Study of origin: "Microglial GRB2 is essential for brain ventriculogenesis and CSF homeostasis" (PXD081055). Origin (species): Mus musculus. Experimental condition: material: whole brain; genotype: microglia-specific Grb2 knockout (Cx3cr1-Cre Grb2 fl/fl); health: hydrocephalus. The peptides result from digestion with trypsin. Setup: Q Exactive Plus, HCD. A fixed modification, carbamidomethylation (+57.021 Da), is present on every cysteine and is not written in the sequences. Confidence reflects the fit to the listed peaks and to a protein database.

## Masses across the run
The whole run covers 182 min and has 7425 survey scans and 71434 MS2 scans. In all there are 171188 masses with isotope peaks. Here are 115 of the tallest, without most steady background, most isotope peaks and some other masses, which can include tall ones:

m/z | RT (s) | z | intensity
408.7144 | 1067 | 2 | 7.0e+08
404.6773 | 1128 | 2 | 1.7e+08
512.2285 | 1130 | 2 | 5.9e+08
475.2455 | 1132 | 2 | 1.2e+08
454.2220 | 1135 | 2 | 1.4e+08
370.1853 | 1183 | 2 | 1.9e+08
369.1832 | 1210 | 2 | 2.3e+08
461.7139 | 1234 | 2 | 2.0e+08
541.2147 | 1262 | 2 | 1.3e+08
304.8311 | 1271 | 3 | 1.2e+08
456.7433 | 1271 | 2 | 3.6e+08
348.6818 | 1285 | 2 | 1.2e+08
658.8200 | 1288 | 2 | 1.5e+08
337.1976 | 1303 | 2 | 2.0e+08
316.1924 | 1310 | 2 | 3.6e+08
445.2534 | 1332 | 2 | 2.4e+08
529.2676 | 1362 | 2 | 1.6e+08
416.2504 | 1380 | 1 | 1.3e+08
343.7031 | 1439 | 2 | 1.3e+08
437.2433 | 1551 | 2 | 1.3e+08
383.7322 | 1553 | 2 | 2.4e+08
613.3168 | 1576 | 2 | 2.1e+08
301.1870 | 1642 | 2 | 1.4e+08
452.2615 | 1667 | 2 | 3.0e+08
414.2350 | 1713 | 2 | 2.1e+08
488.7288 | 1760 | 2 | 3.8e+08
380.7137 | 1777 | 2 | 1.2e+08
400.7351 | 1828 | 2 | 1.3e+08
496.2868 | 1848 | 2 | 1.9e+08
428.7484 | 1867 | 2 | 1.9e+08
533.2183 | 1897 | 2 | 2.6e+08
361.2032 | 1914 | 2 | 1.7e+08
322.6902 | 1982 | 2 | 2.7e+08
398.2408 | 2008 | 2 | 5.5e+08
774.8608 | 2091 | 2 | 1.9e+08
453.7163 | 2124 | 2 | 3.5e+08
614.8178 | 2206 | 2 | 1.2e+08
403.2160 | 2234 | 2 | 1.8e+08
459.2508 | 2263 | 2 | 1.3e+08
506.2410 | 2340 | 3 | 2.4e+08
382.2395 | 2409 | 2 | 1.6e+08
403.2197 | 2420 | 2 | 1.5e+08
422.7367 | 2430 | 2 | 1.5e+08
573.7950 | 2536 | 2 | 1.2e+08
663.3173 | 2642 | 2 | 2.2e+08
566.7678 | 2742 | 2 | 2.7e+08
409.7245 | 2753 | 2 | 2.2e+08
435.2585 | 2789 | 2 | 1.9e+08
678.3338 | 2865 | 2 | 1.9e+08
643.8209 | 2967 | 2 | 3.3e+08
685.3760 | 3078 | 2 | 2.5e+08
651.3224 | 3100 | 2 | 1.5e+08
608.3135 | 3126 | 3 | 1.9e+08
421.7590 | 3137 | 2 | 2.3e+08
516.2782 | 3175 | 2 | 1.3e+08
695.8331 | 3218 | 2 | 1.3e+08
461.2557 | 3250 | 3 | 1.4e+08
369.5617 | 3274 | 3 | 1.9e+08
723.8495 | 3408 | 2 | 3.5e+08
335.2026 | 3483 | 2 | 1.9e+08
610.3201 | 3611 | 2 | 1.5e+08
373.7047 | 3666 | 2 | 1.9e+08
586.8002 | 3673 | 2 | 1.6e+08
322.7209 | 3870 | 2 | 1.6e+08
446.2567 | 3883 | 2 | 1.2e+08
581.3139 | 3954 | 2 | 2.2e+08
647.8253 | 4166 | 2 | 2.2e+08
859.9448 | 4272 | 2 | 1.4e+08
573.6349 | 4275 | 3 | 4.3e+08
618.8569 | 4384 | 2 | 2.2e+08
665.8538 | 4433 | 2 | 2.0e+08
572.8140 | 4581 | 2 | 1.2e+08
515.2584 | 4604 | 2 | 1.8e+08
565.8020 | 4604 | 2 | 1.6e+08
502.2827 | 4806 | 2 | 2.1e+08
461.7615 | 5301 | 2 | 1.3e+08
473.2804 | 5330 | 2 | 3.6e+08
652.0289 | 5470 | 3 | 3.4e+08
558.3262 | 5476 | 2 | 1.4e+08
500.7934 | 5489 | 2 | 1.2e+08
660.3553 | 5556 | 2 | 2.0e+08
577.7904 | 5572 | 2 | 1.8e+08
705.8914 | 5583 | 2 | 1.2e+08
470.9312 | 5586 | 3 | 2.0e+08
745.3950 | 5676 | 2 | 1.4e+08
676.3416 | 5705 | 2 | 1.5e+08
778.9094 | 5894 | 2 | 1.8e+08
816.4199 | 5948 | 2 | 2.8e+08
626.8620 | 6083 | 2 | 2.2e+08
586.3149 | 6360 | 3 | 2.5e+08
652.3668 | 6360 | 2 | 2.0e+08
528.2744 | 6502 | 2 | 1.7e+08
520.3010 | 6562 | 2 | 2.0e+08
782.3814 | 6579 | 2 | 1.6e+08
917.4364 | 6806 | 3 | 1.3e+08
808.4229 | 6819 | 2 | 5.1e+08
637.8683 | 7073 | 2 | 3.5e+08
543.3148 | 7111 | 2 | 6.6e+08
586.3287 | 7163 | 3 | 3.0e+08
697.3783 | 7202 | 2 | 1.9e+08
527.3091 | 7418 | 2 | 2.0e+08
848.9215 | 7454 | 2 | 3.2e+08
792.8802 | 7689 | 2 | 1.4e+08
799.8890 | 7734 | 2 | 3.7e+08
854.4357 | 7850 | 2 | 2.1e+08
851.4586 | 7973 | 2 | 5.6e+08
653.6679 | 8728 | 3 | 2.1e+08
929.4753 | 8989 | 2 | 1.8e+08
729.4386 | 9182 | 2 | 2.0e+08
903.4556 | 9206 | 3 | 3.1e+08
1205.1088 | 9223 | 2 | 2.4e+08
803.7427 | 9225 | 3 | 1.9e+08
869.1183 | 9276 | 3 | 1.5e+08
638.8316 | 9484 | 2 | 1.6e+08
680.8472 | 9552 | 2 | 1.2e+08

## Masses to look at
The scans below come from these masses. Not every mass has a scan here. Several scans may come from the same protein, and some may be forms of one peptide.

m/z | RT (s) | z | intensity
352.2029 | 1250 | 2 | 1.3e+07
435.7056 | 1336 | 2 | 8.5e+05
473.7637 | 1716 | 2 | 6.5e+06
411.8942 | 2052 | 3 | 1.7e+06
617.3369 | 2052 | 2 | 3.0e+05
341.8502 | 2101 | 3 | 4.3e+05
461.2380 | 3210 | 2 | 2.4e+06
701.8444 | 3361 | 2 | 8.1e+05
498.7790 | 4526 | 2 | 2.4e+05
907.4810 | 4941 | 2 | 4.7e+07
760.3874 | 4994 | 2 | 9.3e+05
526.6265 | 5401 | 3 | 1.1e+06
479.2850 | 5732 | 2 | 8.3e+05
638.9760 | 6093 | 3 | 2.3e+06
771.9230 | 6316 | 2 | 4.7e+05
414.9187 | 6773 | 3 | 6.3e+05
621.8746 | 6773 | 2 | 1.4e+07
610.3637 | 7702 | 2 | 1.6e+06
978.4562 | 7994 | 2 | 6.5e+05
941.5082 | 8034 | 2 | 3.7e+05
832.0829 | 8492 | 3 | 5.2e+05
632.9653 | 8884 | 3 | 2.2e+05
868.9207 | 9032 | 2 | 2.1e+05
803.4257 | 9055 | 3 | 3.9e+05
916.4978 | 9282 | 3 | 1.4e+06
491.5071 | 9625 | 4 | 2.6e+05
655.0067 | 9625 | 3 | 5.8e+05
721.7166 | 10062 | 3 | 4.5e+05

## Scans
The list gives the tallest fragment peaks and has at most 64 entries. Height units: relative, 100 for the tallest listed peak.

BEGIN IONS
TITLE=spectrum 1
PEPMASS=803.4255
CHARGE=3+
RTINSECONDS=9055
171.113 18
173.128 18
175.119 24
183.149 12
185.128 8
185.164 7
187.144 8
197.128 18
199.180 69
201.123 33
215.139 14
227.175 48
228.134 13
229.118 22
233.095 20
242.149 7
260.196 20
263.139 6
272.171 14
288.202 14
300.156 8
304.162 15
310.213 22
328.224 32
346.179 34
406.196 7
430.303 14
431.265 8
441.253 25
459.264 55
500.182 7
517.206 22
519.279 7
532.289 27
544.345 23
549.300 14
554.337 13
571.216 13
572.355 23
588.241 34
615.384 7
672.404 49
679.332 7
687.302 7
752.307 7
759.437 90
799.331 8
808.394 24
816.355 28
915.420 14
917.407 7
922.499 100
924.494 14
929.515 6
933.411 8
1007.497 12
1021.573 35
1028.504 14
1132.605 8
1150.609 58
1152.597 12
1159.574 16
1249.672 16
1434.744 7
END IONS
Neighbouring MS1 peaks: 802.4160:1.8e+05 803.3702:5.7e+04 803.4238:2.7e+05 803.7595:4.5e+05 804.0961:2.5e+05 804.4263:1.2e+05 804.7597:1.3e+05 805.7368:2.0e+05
Identified fragments:
- 922.499: y9
- 759.437: y8
- 199.180: a2
- 1150.609: y11
- 459.264: b4
- 672.404: y7
- 227.175: b2
- 1021.573: y10
- 346.179: internal-ITM
- 588.241: internal-PSSMNA
- 201.123: internal-VE-CO
- 328.224: b3
- 441.253: b4-H2O
- 544.345: y5
- 310.213: b3-H2O
- 229.118: internal-VE
- 517.206: internal-PSSMN
- 260.196: y2
- 233.095: internal-TM
- 197.128: internal-IT-H2O
- 171.113: internal-AV
- 1159.574: b11
- 1249.672: y12
- 215.139: internal-IT
- 430.303: y4
- 554.337: b5-H2O
- 187.144: y3 2+
- 431.265: a4
- 300.156: internal-AVE
- 1132.605: y11-H2O
- 615.384: y6
- 263.139: internal-VY
Top hit: IITMLPSSMNAVEVYSGANGILK, confident, 99%
Protein: 3-hydroxyisobutyrate dehydrogenase, mitochondrial (Hibadh, Q99L13)

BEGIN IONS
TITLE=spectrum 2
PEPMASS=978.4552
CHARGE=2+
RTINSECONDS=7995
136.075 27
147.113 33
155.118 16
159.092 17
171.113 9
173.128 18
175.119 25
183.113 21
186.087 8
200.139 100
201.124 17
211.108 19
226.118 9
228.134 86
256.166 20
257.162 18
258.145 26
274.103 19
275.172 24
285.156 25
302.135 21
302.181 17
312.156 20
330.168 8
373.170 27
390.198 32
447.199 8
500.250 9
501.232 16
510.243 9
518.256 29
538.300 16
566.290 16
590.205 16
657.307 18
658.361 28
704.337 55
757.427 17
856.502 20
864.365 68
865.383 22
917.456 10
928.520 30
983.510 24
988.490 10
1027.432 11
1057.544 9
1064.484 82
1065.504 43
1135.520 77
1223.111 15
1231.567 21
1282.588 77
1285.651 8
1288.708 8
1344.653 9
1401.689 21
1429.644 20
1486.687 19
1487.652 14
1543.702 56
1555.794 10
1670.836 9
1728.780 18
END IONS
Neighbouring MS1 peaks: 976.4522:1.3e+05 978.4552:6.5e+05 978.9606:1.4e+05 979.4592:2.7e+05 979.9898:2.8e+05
Identified fragments:
- 200.139: a2
- 228.134: b2
- 1064.484: y8
- 1135.520: y9
- 1282.588: y10
- 864.365: y6
- 1543.702: y13
- 704.337: y5
- 147.113: y1
- 390.198: y3
- 518.256: y4
- 373.170: y3-NH3
- 258.145: y2-NH3
- 285.156: b3
- 275.172: y2
- 183.113: internal-SL-H2O
- 211.108: b2-NH3
- 1486.687: y12
- 1728.780: y15
- 257.162: a3
- 173.128: internal-SL-CO
- 159.092: imm. W
- 201.124: internal-SL
- 501.232: y4-NH3
- 590.205: internal-CWQD
- 171.113: internal-LG
- 500.250: y4-H2O
- 186.087: internal-GQ
Top hit: NLGQGGFFASLCWQDQK, confident, 99%
Protein: Auxilin (Dnajc6, Q80TZ3)

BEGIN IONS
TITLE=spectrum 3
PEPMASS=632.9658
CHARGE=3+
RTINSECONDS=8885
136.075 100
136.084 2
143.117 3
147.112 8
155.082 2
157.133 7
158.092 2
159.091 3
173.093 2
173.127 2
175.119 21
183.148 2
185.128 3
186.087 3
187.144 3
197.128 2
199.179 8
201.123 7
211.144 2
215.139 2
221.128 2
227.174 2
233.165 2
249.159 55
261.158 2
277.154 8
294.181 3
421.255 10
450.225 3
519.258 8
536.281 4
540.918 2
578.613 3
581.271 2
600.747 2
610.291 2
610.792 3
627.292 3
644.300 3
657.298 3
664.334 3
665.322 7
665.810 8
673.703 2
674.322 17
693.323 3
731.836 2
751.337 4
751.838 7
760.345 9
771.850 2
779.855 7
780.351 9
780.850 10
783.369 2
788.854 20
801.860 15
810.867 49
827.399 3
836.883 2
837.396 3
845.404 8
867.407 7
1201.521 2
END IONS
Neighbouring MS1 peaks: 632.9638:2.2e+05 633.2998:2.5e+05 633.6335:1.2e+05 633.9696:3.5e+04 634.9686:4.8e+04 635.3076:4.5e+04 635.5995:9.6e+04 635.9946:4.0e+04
Identified fragments: no assignments
Top hit: unknown

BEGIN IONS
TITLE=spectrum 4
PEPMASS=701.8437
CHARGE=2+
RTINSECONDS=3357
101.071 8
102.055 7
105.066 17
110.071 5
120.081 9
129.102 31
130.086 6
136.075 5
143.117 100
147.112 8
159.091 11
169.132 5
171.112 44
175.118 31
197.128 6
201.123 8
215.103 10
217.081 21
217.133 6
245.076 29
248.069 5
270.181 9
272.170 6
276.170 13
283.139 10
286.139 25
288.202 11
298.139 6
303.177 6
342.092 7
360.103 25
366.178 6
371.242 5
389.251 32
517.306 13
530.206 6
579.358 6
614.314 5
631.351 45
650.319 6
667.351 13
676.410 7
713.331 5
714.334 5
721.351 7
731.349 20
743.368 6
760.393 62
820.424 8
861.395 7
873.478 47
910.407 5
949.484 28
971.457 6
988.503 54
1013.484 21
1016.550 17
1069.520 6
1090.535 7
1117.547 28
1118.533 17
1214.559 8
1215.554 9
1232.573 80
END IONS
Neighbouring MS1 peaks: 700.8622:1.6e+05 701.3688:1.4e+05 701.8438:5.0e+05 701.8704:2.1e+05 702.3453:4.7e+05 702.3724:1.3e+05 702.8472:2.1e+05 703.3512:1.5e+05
Identified fragments:
- 143.117: a2
- 1232.573: y10
- 760.393: y6
- 988.503: y8
- 873.478: y7
- 631.351: y5
- 171.112: b2
- 389.251: y3
- 175.118: y1
- 245.076: internal-DE
- 1117.547: y9
- 360.103: internal-DED
- 286.139: b3
- 217.081: internal-DE-CO
- 517.306: y4
- 288.202: y2
- 215.103: internal-VD
- 1215.554: y10-NH3
- 1214.559: y10-H2O
- 101.071: imm. Q
- 102.055: imm. E
- 342.092: internal-DED-H2O
- 530.206: b5
- 743.368: y6-NH3
- 371.242: y3-H2O
Top hit: AVDEDLENQTLR, confident, 99%
Protein: Kinesin-associated protein 3 (Kifap3, P70188)

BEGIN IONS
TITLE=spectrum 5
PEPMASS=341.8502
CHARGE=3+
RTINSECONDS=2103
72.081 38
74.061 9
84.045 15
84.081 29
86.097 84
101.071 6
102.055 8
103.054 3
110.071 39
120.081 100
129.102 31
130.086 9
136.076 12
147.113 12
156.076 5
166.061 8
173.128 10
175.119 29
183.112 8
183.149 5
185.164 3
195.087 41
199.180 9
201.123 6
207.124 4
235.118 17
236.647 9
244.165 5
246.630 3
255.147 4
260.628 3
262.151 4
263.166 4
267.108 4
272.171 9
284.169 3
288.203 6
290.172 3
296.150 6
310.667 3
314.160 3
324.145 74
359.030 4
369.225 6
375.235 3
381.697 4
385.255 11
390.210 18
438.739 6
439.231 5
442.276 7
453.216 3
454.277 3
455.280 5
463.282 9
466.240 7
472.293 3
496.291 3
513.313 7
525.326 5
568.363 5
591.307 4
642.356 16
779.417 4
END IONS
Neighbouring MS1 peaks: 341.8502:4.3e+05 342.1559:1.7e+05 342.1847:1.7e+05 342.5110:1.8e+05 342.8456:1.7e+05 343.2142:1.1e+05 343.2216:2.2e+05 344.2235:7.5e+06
Identified fragments:
- 120.081: imm. F
- 86.097: imm. L/I
- 110.071: imm. H
- 175.119: y1
- 390.210: y6 2+
- 642.356: y5
- 84.045: imm. E-H2O
- 385.255: y3
- 102.055: imm. E
- 513.313: y4
- 288.203: y2
- 438.739: y7 2+
- 101.071: imm. Q
- 381.697: y6-NH3 2+
- 779.417: y6
- 496.291: y4-NH3
Top hit: FPHEQPLR, confident, 99%
Protein: Large ribosomal subunit protein mL38 (Mrpl38, Q8K2M0)

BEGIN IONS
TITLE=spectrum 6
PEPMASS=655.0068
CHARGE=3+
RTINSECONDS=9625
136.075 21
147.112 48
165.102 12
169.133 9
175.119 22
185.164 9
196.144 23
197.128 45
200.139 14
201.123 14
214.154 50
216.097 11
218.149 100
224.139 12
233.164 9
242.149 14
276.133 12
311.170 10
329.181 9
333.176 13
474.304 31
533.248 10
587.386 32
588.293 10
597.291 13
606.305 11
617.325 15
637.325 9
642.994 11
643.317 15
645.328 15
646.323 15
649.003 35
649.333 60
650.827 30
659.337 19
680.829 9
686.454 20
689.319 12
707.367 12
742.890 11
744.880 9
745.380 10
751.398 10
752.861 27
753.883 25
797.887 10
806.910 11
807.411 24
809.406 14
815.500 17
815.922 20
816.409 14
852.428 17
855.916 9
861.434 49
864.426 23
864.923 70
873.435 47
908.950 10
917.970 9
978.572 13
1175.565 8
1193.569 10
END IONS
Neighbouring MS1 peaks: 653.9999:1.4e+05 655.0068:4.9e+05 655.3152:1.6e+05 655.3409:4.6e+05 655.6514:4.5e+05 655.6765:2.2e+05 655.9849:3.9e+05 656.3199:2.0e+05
Identified fragments:
- 218.149: y2
- 649.333: precursor-NH3 3+
- 214.154: a2
- 861.434: y16 2+
- 147.112: y1
- 649.003: precursor-H2O 3+
- 753.883: y14 2+
- 852.428: y16-H2O 2+
- 242.149: b2
- 200.139: y2-H2O
- 809.406: y15-NH3 2+
- 201.123: y2-NH3
- 333.176: y3
- 597.291: y11 2+
- 224.139: b2-H2O
- 216.097: internal-SQ
- 1193.569: y11
- 311.170: b3-H2O
- 745.380: y14-NH3 2+
- 917.970: y17 2+
- 744.880: y14-H2O 2+
- 329.181: b3
- 1175.565: y11-H2O
Top hit: QLSQSLLPAIVELAEDAK with a calcium ion in place of two protons (+37.947 Da) (unlocalised), probable, 90%
Protein: Serine/threonine-protein phosphatase 2A 65 kDa regulatory subunit A alpha isoform (Ppp2r1a, Q76MZ3) (or a close relative)

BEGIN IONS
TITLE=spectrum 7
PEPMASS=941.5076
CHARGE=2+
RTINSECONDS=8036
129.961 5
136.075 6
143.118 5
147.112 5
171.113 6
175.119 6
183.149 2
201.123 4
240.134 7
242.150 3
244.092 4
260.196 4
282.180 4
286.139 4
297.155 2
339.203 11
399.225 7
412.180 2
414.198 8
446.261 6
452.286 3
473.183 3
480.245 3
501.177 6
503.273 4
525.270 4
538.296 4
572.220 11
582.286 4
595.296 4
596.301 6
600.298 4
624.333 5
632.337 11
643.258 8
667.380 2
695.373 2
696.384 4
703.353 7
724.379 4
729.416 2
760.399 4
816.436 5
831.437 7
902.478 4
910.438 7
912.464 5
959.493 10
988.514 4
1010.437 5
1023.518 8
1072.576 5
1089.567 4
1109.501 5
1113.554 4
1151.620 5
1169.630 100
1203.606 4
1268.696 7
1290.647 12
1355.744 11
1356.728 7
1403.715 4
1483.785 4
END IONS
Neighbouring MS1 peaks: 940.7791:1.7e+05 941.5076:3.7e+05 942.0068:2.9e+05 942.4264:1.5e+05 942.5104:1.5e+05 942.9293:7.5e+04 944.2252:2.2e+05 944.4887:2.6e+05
Identified fragments:
- 1169.630: y11
- 632.337: y5
- 339.203: internal-PLGA
- 1355.744: y13
- 959.493: y9
- 1268.696: y12
- 831.437: y7
- 399.225: b4
- 596.301: b7-H2O
- 446.261: y4
- 171.113: b2
- 1072.576: y10
- 147.112: y1
- 1151.620: y11-H2O
- 143.118: a2
- 1483.785: y15
- 286.139: internal-GLD
- 902.478: y8
- 538.296: internal-PLGAAQ
- 260.196: y2
- 244.092: internal-DGA
- 760.399: y6
- 242.150: internal-LGA
- 480.245: y9 2+
- 695.373: b8-H2O
Top hit: LGLDGASVPLGAAQWGELK, confident, 99%
Protein: Synaptotagmin-13 (Syt13, Q9EQT6)

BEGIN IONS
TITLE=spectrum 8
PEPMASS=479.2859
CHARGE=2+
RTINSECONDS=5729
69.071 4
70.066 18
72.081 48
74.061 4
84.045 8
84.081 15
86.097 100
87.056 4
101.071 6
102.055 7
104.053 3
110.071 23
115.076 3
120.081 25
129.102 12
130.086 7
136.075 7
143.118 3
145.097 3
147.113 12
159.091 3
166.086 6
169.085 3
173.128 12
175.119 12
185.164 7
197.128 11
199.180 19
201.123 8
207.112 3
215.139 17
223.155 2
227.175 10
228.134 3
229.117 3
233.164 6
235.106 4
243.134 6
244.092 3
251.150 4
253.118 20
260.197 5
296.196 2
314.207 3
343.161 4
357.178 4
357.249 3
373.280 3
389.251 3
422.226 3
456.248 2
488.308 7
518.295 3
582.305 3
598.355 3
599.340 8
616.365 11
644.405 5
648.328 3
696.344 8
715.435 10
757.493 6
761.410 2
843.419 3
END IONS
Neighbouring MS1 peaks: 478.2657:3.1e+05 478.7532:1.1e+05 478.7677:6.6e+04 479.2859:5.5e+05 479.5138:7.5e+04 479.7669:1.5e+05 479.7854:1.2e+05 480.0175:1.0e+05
Identified fragments:
- 86.097: imm. L/I
- 72.081: imm. V
- 199.180: internal-LL-CO
- 215.139: a2
- 84.081: imm. K-NH3
- 147.113: y1
- 129.102: y1-H2O
- 616.365: y5
- 227.175: internal-LL
- 715.435: y6
- 599.340: y5-NH3
- 84.045: imm. E-H2O
- 201.123: internal-DL-CO
- 130.086: y1-NH3
- 102.055: a1
- 488.308: y4
- 243.134: b2
- 101.071: imm. Q
- 260.197: y2
- 343.161: internal-VQD
- 357.178: internal-QDL
- 314.207: a3
- 244.092: internal-QD
- 228.134: internal-VQ
- 598.355: y5-H2O
- 229.117: internal-DL
- 373.280: y3
- 456.248: internal-LVQD
Top hit: ELVQDLLK, confident, 99%
Protein: Protein transport protein Sec24A (Sec24a, Q3U2P1)

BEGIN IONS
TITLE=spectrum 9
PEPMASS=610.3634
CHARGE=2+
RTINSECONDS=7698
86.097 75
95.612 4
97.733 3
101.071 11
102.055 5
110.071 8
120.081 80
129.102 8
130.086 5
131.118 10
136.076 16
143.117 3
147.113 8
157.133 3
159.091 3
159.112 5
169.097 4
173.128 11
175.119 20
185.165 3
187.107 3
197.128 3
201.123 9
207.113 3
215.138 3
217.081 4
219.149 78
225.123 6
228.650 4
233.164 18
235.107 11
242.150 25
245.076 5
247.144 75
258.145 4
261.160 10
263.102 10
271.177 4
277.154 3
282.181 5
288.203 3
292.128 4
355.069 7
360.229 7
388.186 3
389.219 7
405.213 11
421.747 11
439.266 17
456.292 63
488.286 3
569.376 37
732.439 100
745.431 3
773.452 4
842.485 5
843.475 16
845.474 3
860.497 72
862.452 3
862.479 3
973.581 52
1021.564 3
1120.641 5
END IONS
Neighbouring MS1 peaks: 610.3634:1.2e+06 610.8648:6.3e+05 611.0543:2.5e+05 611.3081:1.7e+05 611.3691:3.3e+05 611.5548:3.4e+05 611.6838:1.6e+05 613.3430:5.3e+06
Identified fragments:
- 732.439: y6
- 120.081: imm. F
- 219.149: a2
- 247.144: b2
- 86.097: imm. L/I
- 860.497: y7
- 456.292: y4
- 973.581: y8
- 569.376: y5
- 242.150: internal-LQ
- 175.119: y1
- 233.164: internal-FL-CO
- 439.266: y4-NH3
- 843.475: b7-H2O
- 136.076: imm. Y
- 405.213: internal-LQY
- 101.071: imm. Q
- 261.160: internal-FL
- 360.229: b3
- 389.219: internal-FLQ
- 282.181: internal-LPA
- 1120.641: y9
- 292.128: internal-QY
- 169.097: internal-PA
- 271.177: y2-NH3
- 288.203: y2
- 277.154: internal-YL
- 488.286: b4
Top hit: VFLQYLPAIR, confident, 99%
Protein: Guanine nucleotide-binding protein subunit alpha-13 (Gna13, P27601)

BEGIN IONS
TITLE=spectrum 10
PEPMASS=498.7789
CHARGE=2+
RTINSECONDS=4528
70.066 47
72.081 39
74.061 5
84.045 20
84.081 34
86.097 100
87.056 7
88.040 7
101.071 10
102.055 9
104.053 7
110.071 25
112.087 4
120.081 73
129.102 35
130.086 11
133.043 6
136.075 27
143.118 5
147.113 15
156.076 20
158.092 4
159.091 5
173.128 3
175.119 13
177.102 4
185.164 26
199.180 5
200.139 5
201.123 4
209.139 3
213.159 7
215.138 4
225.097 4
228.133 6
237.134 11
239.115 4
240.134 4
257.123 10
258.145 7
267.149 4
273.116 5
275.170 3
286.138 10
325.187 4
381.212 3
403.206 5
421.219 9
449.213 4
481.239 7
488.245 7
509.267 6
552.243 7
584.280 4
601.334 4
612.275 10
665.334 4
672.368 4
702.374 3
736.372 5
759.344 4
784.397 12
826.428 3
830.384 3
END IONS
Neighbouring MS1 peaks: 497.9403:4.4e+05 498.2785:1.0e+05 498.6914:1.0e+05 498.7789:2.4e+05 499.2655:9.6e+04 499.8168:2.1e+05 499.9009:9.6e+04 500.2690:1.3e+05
Identified fragments:
- 86.097: imm. L/I
- 120.081: imm. F
- 72.081: imm. V
- 129.102: y1-H2O
- 84.081: imm. K-NH3
- 185.164: a2
- 84.045: imm. Q-NH3
- 147.113: y1
- 784.397: y7
- 130.086: y1-NH3
- 101.071: imm. Q
- 257.123: internal-QAG
- 213.159: b2
- 509.267: y5
- 381.212: y3
Top hit: VIFQAGFSK, probable, 95%
Protein: Protein phosphatase Slingshot homolog 2 (Ssh2, Q5SW75)

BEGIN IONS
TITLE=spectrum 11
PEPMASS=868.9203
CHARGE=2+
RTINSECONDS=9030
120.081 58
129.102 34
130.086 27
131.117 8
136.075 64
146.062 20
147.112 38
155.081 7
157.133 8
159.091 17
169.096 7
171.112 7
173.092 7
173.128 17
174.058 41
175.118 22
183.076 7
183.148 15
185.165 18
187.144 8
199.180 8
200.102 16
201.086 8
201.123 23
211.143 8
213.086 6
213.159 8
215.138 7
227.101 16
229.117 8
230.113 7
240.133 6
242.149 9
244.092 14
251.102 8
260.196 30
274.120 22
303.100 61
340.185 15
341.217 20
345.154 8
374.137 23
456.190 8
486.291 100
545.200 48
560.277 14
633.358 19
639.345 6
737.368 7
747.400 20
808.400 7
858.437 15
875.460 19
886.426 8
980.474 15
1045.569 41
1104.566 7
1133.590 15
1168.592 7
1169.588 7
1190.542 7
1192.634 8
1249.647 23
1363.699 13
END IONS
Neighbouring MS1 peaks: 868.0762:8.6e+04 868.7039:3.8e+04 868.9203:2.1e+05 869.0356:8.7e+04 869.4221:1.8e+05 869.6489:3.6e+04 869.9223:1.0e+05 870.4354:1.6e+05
Identified fragments:
- 486.291: y4
- 303.100: b2
- 120.081: imm. F
- 545.200: b5
- 174.058: b1
- 1045.569: y9
- 147.112: y1
- 129.102: y1-H2O
- 260.196: y2
- 130.086: y1-NH3
- 374.137: b3
- 1249.647: y11
- 747.400: y6
- 146.062: a1
- 875.460: y7
- 633.358: y5
- 227.101: internal-PE
- 340.185: internal-PEL
- 858.437: y7-NH3
- 1363.699: y12
- 242.149: internal-LQ
- 1192.634: y10
- 201.086: internal-EA
- 183.076: internal-EA-H2O
- 171.112: internal-GL
- 173.092: internal-EA-CO
Top hit: [Acetyl]-MEANGFGLQNFPELK, confident, 99%
Protein: Uroporphyrinogen decarboxylase (Urod, P70697)

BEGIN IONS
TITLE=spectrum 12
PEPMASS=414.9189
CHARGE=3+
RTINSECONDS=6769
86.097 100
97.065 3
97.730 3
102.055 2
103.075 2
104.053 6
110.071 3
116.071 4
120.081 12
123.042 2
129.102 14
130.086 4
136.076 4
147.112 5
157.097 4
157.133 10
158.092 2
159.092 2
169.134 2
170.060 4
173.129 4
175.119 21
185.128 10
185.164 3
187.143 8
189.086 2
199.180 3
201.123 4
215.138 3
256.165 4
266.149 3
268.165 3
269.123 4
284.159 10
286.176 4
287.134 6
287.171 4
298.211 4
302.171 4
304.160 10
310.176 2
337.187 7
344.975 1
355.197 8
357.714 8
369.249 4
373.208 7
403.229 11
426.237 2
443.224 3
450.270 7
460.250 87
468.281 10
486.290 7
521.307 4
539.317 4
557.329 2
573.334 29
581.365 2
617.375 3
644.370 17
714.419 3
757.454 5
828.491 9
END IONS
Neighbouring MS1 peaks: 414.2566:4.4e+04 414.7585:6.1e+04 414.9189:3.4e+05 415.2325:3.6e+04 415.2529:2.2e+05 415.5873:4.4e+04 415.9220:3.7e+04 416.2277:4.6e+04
Identified fragments:
- 86.097: imm. L/I
- 460.250: y4
- 573.334: y5
- 175.119: y1
- 644.370: y6
- 129.102: internal-GV-CO
- 403.229: y3
- 157.133: internal-IA-CO
- 284.159: b3-H2O
- 185.128: internal-IA
- 304.160: y2
- 468.281: b5-H2O
- 828.491: y8
- 187.143: internal-TI-CO
- 486.290: b5
- 373.208: internal-STIA
- 287.134: y2-NH3
- 757.454: y7
- 369.249: internal-IALA
- 173.129: a2
- 302.171: b3
- 256.165: internal-ALA
- 157.097: internal-GV
- 201.123: b2
- 286.176: internal-TIA
- 298.211: internal-IAL
- 287.171: y5 2+
- 268.165: internal-TIA-H2O
- 215.138: internal-TI
- 443.224: y4-NH3
- 158.092: y1-NH3
- 189.086: internal-ST
- 581.365: b6-H2O
- 102.055: imm. E
Top hit: LSTIALALGVER, confident, 99%
Protein: Serine/threonine-protein phosphatase 2A 65 kDa regulatory subunit A alpha isoform (Ppp2r1a, Q76MZ3) (or a close relative)

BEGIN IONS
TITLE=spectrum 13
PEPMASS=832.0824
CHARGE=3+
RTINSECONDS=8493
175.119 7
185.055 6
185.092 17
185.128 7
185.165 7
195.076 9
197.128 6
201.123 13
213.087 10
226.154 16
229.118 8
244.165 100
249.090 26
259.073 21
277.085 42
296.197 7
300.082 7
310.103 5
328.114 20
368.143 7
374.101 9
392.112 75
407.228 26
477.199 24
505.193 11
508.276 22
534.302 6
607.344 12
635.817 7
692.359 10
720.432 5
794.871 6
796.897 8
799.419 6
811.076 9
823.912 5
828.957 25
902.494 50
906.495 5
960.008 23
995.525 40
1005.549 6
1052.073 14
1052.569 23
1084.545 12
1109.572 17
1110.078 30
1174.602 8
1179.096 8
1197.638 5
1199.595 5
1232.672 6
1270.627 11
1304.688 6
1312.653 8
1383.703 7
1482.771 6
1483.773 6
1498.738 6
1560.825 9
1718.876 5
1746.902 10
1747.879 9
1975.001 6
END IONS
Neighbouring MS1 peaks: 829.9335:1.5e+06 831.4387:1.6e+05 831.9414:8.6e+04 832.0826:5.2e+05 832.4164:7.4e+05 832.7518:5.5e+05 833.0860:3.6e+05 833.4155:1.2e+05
Identified fragments:
- 244.165: y2
- 392.112: b3
- 902.494: y15 2+
- 277.085: b2
- 995.525: y17 2+
- 1110.078: y19 2+ 13C
- 249.090: a2
- 407.228: y3
- 828.957: y14 2+
- 477.199: a4
- 960.008: y16 2+
- 1052.569: y18 2+ 13C
- 508.276: y4
- 259.073: b2-H2O
- 328.114: b3-CH4SO
- 1109.572: y19 2+
- 185.092: internal-PS
- 226.154: y2-H2O
- 1052.073: y18 2+
- 201.123: internal-VT
- 607.344: y5
- 505.193: b4
- 213.087: b2-CH4SO
- 374.101: b3-H2O
- 229.118: internal-DI
- 185.128: internal-IA
- 1304.688: y11
- 197.128: internal-PV
- 794.871: b14 2+
- 720.432: y6
Top hit: M[Oxidation]EDIADFPVRPSDVWIVTYPK, confident, 99%
Protein: Sulfotransferase 4A1 (Sult4a1, P63046)

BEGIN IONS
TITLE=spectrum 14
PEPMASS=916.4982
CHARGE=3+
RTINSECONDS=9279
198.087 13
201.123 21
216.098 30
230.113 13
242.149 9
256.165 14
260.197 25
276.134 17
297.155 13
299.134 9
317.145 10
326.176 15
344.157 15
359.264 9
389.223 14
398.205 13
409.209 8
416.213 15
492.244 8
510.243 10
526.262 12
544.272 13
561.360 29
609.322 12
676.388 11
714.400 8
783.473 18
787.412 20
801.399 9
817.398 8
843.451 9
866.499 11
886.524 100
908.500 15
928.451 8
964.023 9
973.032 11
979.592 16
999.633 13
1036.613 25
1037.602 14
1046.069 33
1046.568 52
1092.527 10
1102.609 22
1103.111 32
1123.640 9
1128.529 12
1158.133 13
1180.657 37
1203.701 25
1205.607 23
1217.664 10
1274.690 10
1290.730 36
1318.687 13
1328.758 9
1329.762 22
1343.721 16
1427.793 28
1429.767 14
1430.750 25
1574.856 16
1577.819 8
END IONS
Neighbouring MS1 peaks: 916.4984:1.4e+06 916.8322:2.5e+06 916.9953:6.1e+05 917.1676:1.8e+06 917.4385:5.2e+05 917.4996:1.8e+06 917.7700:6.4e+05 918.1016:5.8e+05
Identified fragments:
- 886.524: y8
- 1046.568: y18 2+ 13C
- 1290.730: y12
- 1046.069: y18 2+
- 1103.111: y19 2+ 13C
- 216.098: internal-TN
- 561.360: y5
- 1427.793: y13
- 1203.701: y11
- 260.197: y2
- 1102.609: y19 2+
- 201.123: b2
- 276.134: internal-FQ
- 1574.856: y14
- 416.213: b4
- 908.500: y16 2+
- 344.157: internal-NTQ
- 544.272: b5
- 198.087: internal-TN-H2O
- 297.155: b3-H2O
- 1158.133: y20-NH3 2+
- 230.113: internal-TQ
- 398.205: b4-H2O
- 526.262: b5-H2O
- 676.388: y6
- 317.145: internal-TNT
- 843.451: y15-NH3 2+
- 964.023: y17-NH3 2+
- 801.399: b14 2+
- 242.149: internal-QI
- 359.264: y3
- 299.134: internal-TNT-H2O
- 714.400: y13 2+
Top hit: VTNTQIFQLQFHSGFIPLDTTVLK, confident, 99%
Protein: Auxilin (Dnajc6, Q80TZ3)
Likely co-fragmented peptide: VGVFSYGSGLAATLYSLK/2 at m/z 916.99, with b3 256.165, y8 866.499, y11 1123.640, y12 1180.657, y13 1343.721, y14 1430.750, y15 1577.819

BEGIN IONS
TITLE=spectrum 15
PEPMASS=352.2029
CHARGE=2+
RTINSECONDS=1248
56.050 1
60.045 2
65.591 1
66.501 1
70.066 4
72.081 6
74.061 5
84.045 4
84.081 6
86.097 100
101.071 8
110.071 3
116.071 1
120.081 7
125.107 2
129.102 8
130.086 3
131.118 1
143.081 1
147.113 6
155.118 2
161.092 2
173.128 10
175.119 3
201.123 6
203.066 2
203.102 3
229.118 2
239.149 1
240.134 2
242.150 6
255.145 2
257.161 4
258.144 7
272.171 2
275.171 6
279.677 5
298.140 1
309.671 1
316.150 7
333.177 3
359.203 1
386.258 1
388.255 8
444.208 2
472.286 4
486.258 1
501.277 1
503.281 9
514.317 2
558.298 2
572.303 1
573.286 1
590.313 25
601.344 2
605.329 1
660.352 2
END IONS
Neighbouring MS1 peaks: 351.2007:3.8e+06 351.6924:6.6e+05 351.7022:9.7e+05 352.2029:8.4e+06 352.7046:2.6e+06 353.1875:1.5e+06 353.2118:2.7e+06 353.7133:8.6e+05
Identified fragments:
- 86.097: imm. L/I
- 590.313: y6
- 173.128: a2
- 503.281: y5
- 388.255: y4
- 129.102: y1-H2O
- 316.150: b3
- 201.123: b2
- 242.150: internal-AVA
- 147.113: y1
- 84.081: imm. K-NH3
- 72.081: imm. V
- 130.086: y1-NH3
- 203.066: internal-SD
- 60.045: imm. S
- 573.286: y6-NH3
- 298.140: b3-H2O
- 572.303: y6-H2O
- 486.258: b5
Top hit: LSDAVAK, possible, 60%

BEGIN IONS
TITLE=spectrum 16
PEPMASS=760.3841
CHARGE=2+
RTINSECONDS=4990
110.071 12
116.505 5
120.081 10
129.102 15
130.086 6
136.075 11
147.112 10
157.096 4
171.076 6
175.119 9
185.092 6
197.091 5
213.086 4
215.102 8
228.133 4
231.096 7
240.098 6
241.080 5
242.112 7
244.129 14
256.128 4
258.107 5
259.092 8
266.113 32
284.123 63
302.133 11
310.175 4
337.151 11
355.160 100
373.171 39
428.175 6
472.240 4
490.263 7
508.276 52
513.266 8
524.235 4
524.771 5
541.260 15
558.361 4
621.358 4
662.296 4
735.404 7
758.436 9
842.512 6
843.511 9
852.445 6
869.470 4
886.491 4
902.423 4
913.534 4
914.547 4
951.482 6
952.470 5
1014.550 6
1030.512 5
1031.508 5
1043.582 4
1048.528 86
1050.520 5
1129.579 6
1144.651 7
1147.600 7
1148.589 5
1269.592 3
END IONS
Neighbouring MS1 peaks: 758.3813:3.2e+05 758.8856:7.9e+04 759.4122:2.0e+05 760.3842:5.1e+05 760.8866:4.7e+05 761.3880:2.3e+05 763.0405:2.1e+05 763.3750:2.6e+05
Identified fragments:
- 355.160: b4-H2O
- 1048.528: y9
- 284.123: b3-H2O
- 508.276: y4
- 373.171: b4
- 129.102: y1-H2O
- 541.260: internal-PSENL
- 302.133: b3
- 136.075: imm. Y
- 147.112: y1
- 215.102: b2
- 490.263: y4-H2O
- 735.404: y6
- 1147.600: y10
- 130.086: y1-NH3
- 185.092: internal-PS
- 428.175: internal-PSEN
- 951.482: y8
- 1129.579: y10-H2O
- 524.771: y9 2+
- 197.091: b2-H2O
- 1031.508: y9-NH3
- 1030.512: y9-H2O
- 310.175: y2
- 621.358: y5
- 157.096: internal-PS-CO
- 472.240: b5
- 228.133: internal-NL
Top hit: [Acetyl]-ATSAVPSENLPTYK, confident, 99%
Protein: Ras-related protein M-Ras (Mras, O08989)

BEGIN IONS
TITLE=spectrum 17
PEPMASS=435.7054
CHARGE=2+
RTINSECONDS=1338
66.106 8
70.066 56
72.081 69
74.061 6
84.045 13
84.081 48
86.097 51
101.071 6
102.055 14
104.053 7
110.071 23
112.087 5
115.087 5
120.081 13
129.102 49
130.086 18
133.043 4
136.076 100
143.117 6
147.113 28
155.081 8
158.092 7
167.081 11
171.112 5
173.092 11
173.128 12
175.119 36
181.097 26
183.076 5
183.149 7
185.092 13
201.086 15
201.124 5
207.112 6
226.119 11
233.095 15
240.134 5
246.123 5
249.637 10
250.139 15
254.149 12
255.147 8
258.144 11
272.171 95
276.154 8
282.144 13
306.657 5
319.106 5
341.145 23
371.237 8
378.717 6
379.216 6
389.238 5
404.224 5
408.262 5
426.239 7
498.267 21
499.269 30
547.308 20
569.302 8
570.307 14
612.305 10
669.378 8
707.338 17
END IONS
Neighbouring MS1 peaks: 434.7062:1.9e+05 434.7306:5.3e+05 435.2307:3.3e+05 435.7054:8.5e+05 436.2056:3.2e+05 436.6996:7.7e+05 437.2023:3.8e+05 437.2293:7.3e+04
Identified fragments:
- 136.076: imm. Y
- 86.097: imm. L/I
- 129.102: y1-H2O
- 84.081: imm. K-NH3
- 147.113: y1
- 547.308: y5
- 130.086: y1-NH3
- 707.338: y6
- 102.055: imm. E
- 84.045: imm. E-H2O
- 258.144: y2-H2O
- 276.154: y2
- 74.061: imm. T
- 319.106: internal-CGT
- 389.238: y3
- 133.043: imm. C(cam)
Top hit: YCGTLEK, confident, 99%
Protein: Rho GTPase-activating protein 26 (Arhgap26, Q6ZQ82)

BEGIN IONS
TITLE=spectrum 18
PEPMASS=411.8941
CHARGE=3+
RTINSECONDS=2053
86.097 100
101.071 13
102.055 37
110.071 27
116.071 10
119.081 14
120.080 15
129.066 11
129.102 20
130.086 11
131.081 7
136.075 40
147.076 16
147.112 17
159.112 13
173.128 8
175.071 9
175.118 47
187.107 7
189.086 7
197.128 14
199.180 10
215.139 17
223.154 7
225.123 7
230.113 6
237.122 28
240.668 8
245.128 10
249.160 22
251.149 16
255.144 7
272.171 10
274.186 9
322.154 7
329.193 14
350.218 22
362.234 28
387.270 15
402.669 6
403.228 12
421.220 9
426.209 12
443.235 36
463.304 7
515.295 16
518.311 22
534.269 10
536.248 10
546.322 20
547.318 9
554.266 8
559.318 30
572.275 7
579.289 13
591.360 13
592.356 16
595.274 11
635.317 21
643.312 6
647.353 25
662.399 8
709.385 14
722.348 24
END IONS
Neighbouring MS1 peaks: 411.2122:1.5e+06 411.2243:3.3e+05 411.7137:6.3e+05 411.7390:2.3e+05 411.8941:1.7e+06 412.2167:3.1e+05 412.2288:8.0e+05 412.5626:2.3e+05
Identified fragments:
- 86.097: imm. L/I
- 175.118: y1
- 102.055: imm. E
- 443.235: y4
- 110.071: imm. H
- 350.218: b3
- 329.193: y3
- 591.360: b5
- 101.071: imm. Q
- 426.209: y4-NH3
- 272.171: y2
- 662.399: b6
- 554.266: y5-H2O
- 255.144: y2-NH3
- 572.275: y5
- 463.304: b4
- 643.312: y6
Top hit: VIHIQAENGPR, confident, 99%
Protein: Hyaluronan and proteoglycan link protein 1 (Hapln1, Q9QUP5)

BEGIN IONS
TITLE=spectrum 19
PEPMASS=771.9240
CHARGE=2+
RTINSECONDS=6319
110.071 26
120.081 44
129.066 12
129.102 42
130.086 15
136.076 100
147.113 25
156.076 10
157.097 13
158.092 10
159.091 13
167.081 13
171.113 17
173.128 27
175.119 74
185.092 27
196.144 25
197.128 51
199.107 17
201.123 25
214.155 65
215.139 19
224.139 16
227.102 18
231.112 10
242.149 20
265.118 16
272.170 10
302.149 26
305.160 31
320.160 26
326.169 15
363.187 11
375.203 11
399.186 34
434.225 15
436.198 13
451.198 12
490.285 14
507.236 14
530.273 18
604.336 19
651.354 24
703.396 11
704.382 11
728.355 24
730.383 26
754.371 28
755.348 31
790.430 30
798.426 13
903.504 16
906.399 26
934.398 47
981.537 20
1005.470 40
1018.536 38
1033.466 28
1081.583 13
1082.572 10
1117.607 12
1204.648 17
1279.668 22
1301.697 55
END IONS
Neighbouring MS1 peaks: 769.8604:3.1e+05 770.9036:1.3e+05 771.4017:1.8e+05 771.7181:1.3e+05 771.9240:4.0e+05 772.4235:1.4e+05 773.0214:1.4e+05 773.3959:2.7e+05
Identified fragments:
- 214.155: a2
- 1301.697: y13
- 129.102: y1-H2O
- 1018.536: y10
- 399.186: internal-PSVD
- 790.430: y8
- 147.113: y1
- 651.354: y13 2+
- 242.149: b2
- 604.336: y6
- 1204.648: y12
- 224.139: b2-H2O
- 903.504: y9
- 130.086: y1-NH3
- 434.225: y4
- 1117.607: y11
- 703.396: y7
- 363.187: y3
Top hit: QLPSVDISVAVATDK, confident, 99%
Protein: Pyruvate dehydrogenase protein X component, mitochondrial (Pdhx, Q8BKZ9)

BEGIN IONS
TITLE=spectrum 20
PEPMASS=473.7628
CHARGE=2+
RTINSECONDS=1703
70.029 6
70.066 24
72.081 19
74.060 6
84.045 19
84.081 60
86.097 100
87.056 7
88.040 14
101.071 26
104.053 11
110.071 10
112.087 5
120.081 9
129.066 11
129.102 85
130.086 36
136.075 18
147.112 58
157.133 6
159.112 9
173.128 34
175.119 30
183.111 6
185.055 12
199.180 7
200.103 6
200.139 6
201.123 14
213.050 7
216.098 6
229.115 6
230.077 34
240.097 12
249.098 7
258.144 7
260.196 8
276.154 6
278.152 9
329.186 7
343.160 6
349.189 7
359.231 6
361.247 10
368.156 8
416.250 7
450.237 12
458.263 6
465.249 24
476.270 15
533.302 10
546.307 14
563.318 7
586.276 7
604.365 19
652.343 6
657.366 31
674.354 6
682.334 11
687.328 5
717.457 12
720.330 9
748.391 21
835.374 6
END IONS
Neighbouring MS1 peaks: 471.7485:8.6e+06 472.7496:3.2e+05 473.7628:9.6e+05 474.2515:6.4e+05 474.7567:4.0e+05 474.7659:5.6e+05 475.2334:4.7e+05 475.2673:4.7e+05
Identified fragments:
- 86.097: imm. L/I
- 129.102: y1-H2O
- 84.081: imm. K-NH3
- 147.112: y1
- 130.086: y1-NH3
- 230.077: b2
- 465.249: precursor-NH3 2+
- 604.365: y5
- 476.270: y4
- 88.040: a1
- 361.247: y3
- 260.196: y2
- 586.276: b5
- 87.056: imm. N
- 416.250: y7 2+
- 213.050: b2-NH3
- 74.060: imm. T
- 458.263: y4-H2O
- 359.231: y6 2+
- 343.160: b3
- 687.328: b6
Top hit: DNLKDTLK, confident, 99%
Protein: Auxilin (Dnajc6, Q80TZ3)

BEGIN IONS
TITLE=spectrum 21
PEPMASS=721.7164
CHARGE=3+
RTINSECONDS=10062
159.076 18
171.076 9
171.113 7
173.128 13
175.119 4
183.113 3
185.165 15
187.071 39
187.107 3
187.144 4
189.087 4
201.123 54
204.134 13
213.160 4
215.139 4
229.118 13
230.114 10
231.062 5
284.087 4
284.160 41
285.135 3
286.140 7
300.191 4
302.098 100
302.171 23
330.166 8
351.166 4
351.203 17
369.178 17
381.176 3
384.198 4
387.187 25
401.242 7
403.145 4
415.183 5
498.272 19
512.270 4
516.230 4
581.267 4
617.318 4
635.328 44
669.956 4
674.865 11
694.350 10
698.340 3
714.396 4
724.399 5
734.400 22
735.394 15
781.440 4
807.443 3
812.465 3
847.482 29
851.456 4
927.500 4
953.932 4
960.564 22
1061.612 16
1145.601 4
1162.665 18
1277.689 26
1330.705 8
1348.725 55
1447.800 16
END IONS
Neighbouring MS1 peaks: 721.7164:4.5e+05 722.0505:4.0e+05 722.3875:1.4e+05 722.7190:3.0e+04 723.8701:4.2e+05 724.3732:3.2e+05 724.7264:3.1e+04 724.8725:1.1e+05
Identified fragments:
- 302.098: b3
- 1348.725: y12
- 201.123: internal-SL
- 635.328: y5
- 284.160: internal-ITS-H2O
- 187.071: b2
- 847.482: y7
- 1277.689: y11
- 387.187: a4
- 302.171: internal-ITS
- 734.400: y6
- 960.564: y8
- 498.272: y4
- 1162.665: y10
- 159.076: a2
- 351.203: y3
- 1061.612: y9
- 1447.800: y13
- 185.165: internal-LV-CO
- 173.128: internal-SL-CO
- 204.134: y2
- 229.118: internal-DI
- 674.865: y12 2+
- 171.076: internal-TS-H2O
- 330.166: internal-DIT
- 1330.705: y12-H2O
- 286.140: internal-VAD
- 171.113: internal-VA
- 401.242: internal-TSLV
- 724.399: y13 2+
- 415.183: b4
- 231.062: internal-DD
- 284.087: b3-H2O
- 215.139: internal-IT
- 213.160: internal-LV
- 516.230: b5
- 189.087: internal-TS
- 300.191: internal-SLV
- 187.144: internal-IT-CO
- 285.135: internal-HF
- 183.113: internal-SL-H2O
- 187.107: y2-NH3
- 698.340: b7-H2O
Top hit: ADDITSLVADTTLLVHFFGK, confident, 99%
Protein: Calcium uptake protein 3, mitochondrial (Micu3, Q9CTY5)

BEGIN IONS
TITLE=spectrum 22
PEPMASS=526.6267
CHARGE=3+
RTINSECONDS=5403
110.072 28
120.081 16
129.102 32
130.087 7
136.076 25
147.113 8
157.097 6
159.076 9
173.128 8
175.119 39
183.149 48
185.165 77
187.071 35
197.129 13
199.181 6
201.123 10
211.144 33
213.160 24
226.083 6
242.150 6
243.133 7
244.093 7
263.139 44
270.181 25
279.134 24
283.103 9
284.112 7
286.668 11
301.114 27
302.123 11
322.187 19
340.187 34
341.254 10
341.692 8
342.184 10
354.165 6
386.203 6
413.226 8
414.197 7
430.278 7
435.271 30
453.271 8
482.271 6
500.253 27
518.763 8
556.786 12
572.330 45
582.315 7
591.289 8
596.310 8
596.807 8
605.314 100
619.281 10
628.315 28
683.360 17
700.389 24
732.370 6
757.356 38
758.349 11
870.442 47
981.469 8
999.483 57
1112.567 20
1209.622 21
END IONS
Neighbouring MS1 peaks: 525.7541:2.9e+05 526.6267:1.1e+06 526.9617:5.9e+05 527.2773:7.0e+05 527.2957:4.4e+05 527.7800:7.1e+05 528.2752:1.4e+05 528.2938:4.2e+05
Identified fragments:
- 605.314: y10 2+
- 185.165: a2
- 999.483: y8
- 183.149: internal-PL-CO
- 870.442: y7
- 175.119: y1
- 757.356: y6
- 340.187: internal-PLE
- 211.144: internal-PL
- 129.102: internal-VG-CO
- 628.315: y5
- 110.072: imm. H
- 500.253: y4
- 270.181: b3
- 213.160: b2
- 1209.622: y10
- 1112.567: y9
- 683.360: y12 2+
- 197.129: internal-VP
- 556.786: y9 2+
- 453.271: internal-PLEL
- 596.807: y10-NH3 2+
- 596.310: y10-H2O 2+
- 413.226: y3
- 981.469: y8-H2O
- 243.133: internal-LE
- 582.315: internal-PLELE
- 157.097: internal-VG
Top hit: IVGVPLELEQSTHR, confident, 99%
Protein: Leucine-rich repeat-containing protein 7 (Lrrc7, Q80TE7)

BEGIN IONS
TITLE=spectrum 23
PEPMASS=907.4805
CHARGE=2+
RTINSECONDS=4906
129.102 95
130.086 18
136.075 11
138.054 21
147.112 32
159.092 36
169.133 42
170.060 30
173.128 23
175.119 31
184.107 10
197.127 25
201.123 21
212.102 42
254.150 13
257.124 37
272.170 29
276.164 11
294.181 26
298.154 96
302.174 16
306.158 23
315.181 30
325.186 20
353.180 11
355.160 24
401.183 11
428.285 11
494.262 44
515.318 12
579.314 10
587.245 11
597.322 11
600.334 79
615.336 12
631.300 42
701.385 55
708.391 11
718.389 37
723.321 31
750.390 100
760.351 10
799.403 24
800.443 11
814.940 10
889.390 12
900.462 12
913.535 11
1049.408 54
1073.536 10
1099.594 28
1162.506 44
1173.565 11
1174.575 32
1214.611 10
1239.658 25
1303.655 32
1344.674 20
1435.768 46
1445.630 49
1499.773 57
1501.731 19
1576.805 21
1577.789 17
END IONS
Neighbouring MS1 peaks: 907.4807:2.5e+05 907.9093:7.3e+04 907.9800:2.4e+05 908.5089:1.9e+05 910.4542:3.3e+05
Identified fragments:
- 750.390: y14 2+
- 298.154: b2-NH3
- 129.102: y1-H2O
- 600.334: y5
- 1499.773: y14
- 701.385: y6
- 1435.768: y14-CH4SO
- 718.389: y14-CH4SO 2+
- 159.092: imm. W
- 1303.655: y12
- 147.112: y1
- 315.181: b2
- 1099.594: y10
- 1239.658: y12-CH4SO
- 355.160: internal-PEQ
- 130.086: y1-NH3
- 254.150: internal-PVG
- 800.443: y7
- 587.245: internal-PVGM[Oxidation]AD
- 913.535: y8
- 401.183: internal-PVGM[Oxidation]
- 1214.611: b11
Top hit: WKPVGM[Oxidation]ADLVTPEQVK, confident, 99%
Protein: Auxilin (Dnajc6, Q80TZ3)
Likely co-fragmented peptide: GTPNPWLCEEPEETR/2 at m/z 907.91, with y1 175.119, y2 276.164, y5 631.300, y7 889.390, y9 1162.506, y11 1445.630

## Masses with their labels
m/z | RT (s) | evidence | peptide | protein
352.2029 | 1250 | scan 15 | LSDAVAK (uncertain) | -
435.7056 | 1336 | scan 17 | YCGTLEK | Arhgap26
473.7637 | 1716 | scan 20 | DNLKDTLK | Dnajc6
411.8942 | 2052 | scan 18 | VIHIQAENGPR | Hapln1
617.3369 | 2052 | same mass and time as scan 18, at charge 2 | VIHIQAENGPR | Hapln1
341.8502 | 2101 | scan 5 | FPHEQPLR | Mrpl38
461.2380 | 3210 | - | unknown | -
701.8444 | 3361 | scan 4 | AVDEDLENQTLR | Kifap3
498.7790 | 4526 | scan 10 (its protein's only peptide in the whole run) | VIFQAGFSK | Ssh2 (rests on one peptide)
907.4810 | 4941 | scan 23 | WKPVGM[Oxidation]ADLVTPEQVK | Dnajc6
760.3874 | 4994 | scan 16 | [Acetyl]-ATSAVPSENLPTYK | Mras
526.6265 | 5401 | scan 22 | IVGVPLELEQSTHR | Lrrc7
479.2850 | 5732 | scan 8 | ELVQDLLK | Sec24a
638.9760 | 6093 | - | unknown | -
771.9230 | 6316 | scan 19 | QLPSVDISVAVATDK | Pdhx
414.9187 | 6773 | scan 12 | LSTIALALGVER | Ppp2r1a (or a close relative)
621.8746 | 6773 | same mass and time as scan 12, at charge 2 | LSTIALALGVER | Ppp2r1a (or a close relative)
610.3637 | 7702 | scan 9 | VFLQYLPAIR | Gna13
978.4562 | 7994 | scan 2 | NLGQGGFFASLCWQDQK | Dnajc6
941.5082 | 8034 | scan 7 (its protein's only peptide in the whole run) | LGLDGASVPLGAAQWGELK | Syt13 (rests on one peptide)
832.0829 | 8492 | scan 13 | M[Oxidation]EDIADFPVRPSDVWIVTYPK | Sult4a1
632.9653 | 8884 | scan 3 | unknown | -
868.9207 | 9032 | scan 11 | [Acetyl]-MEANGFGLQNFPELK | Urod
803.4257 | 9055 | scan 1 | IITMLPSSMNAVEVYSGANGILK | Hibadh
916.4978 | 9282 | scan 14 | VTNTQIFQLQFHSGFIPLDTTVLK | Dnajc6
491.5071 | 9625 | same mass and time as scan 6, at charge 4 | QLSQSLLPAIVELAEDAK + a calcium ion in place of two protons (+37.947 Da) (site open) | Ppp2r1a (or a close relative)
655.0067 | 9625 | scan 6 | QLSQSLLPAIVELAEDAK plus a calcium ion in place of two protons (+37.947 Da), site not determined | Ppp2r1a (or a close relative)
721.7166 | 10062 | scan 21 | ADDITSLVADTTLLVHFFGK | Micu3

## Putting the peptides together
- Scans 2, 14, 20 and 23: 4 peptides of Auxilin (Dnajc6, Q80TZ3). These scans cover residues 64-71, 340-363, 444-460 and 876-891 of its 938 residues.
- Scans 6 and 12: 2 peptides of Serine/threonine-protein phosphatase 2A 65 kDa regulatory subunit A alpha isoform (Ppp2r1a, Q76MZ3). These scans cover residues 35-46 and 399-416 of its 589 residues. Each could also come from a close relative.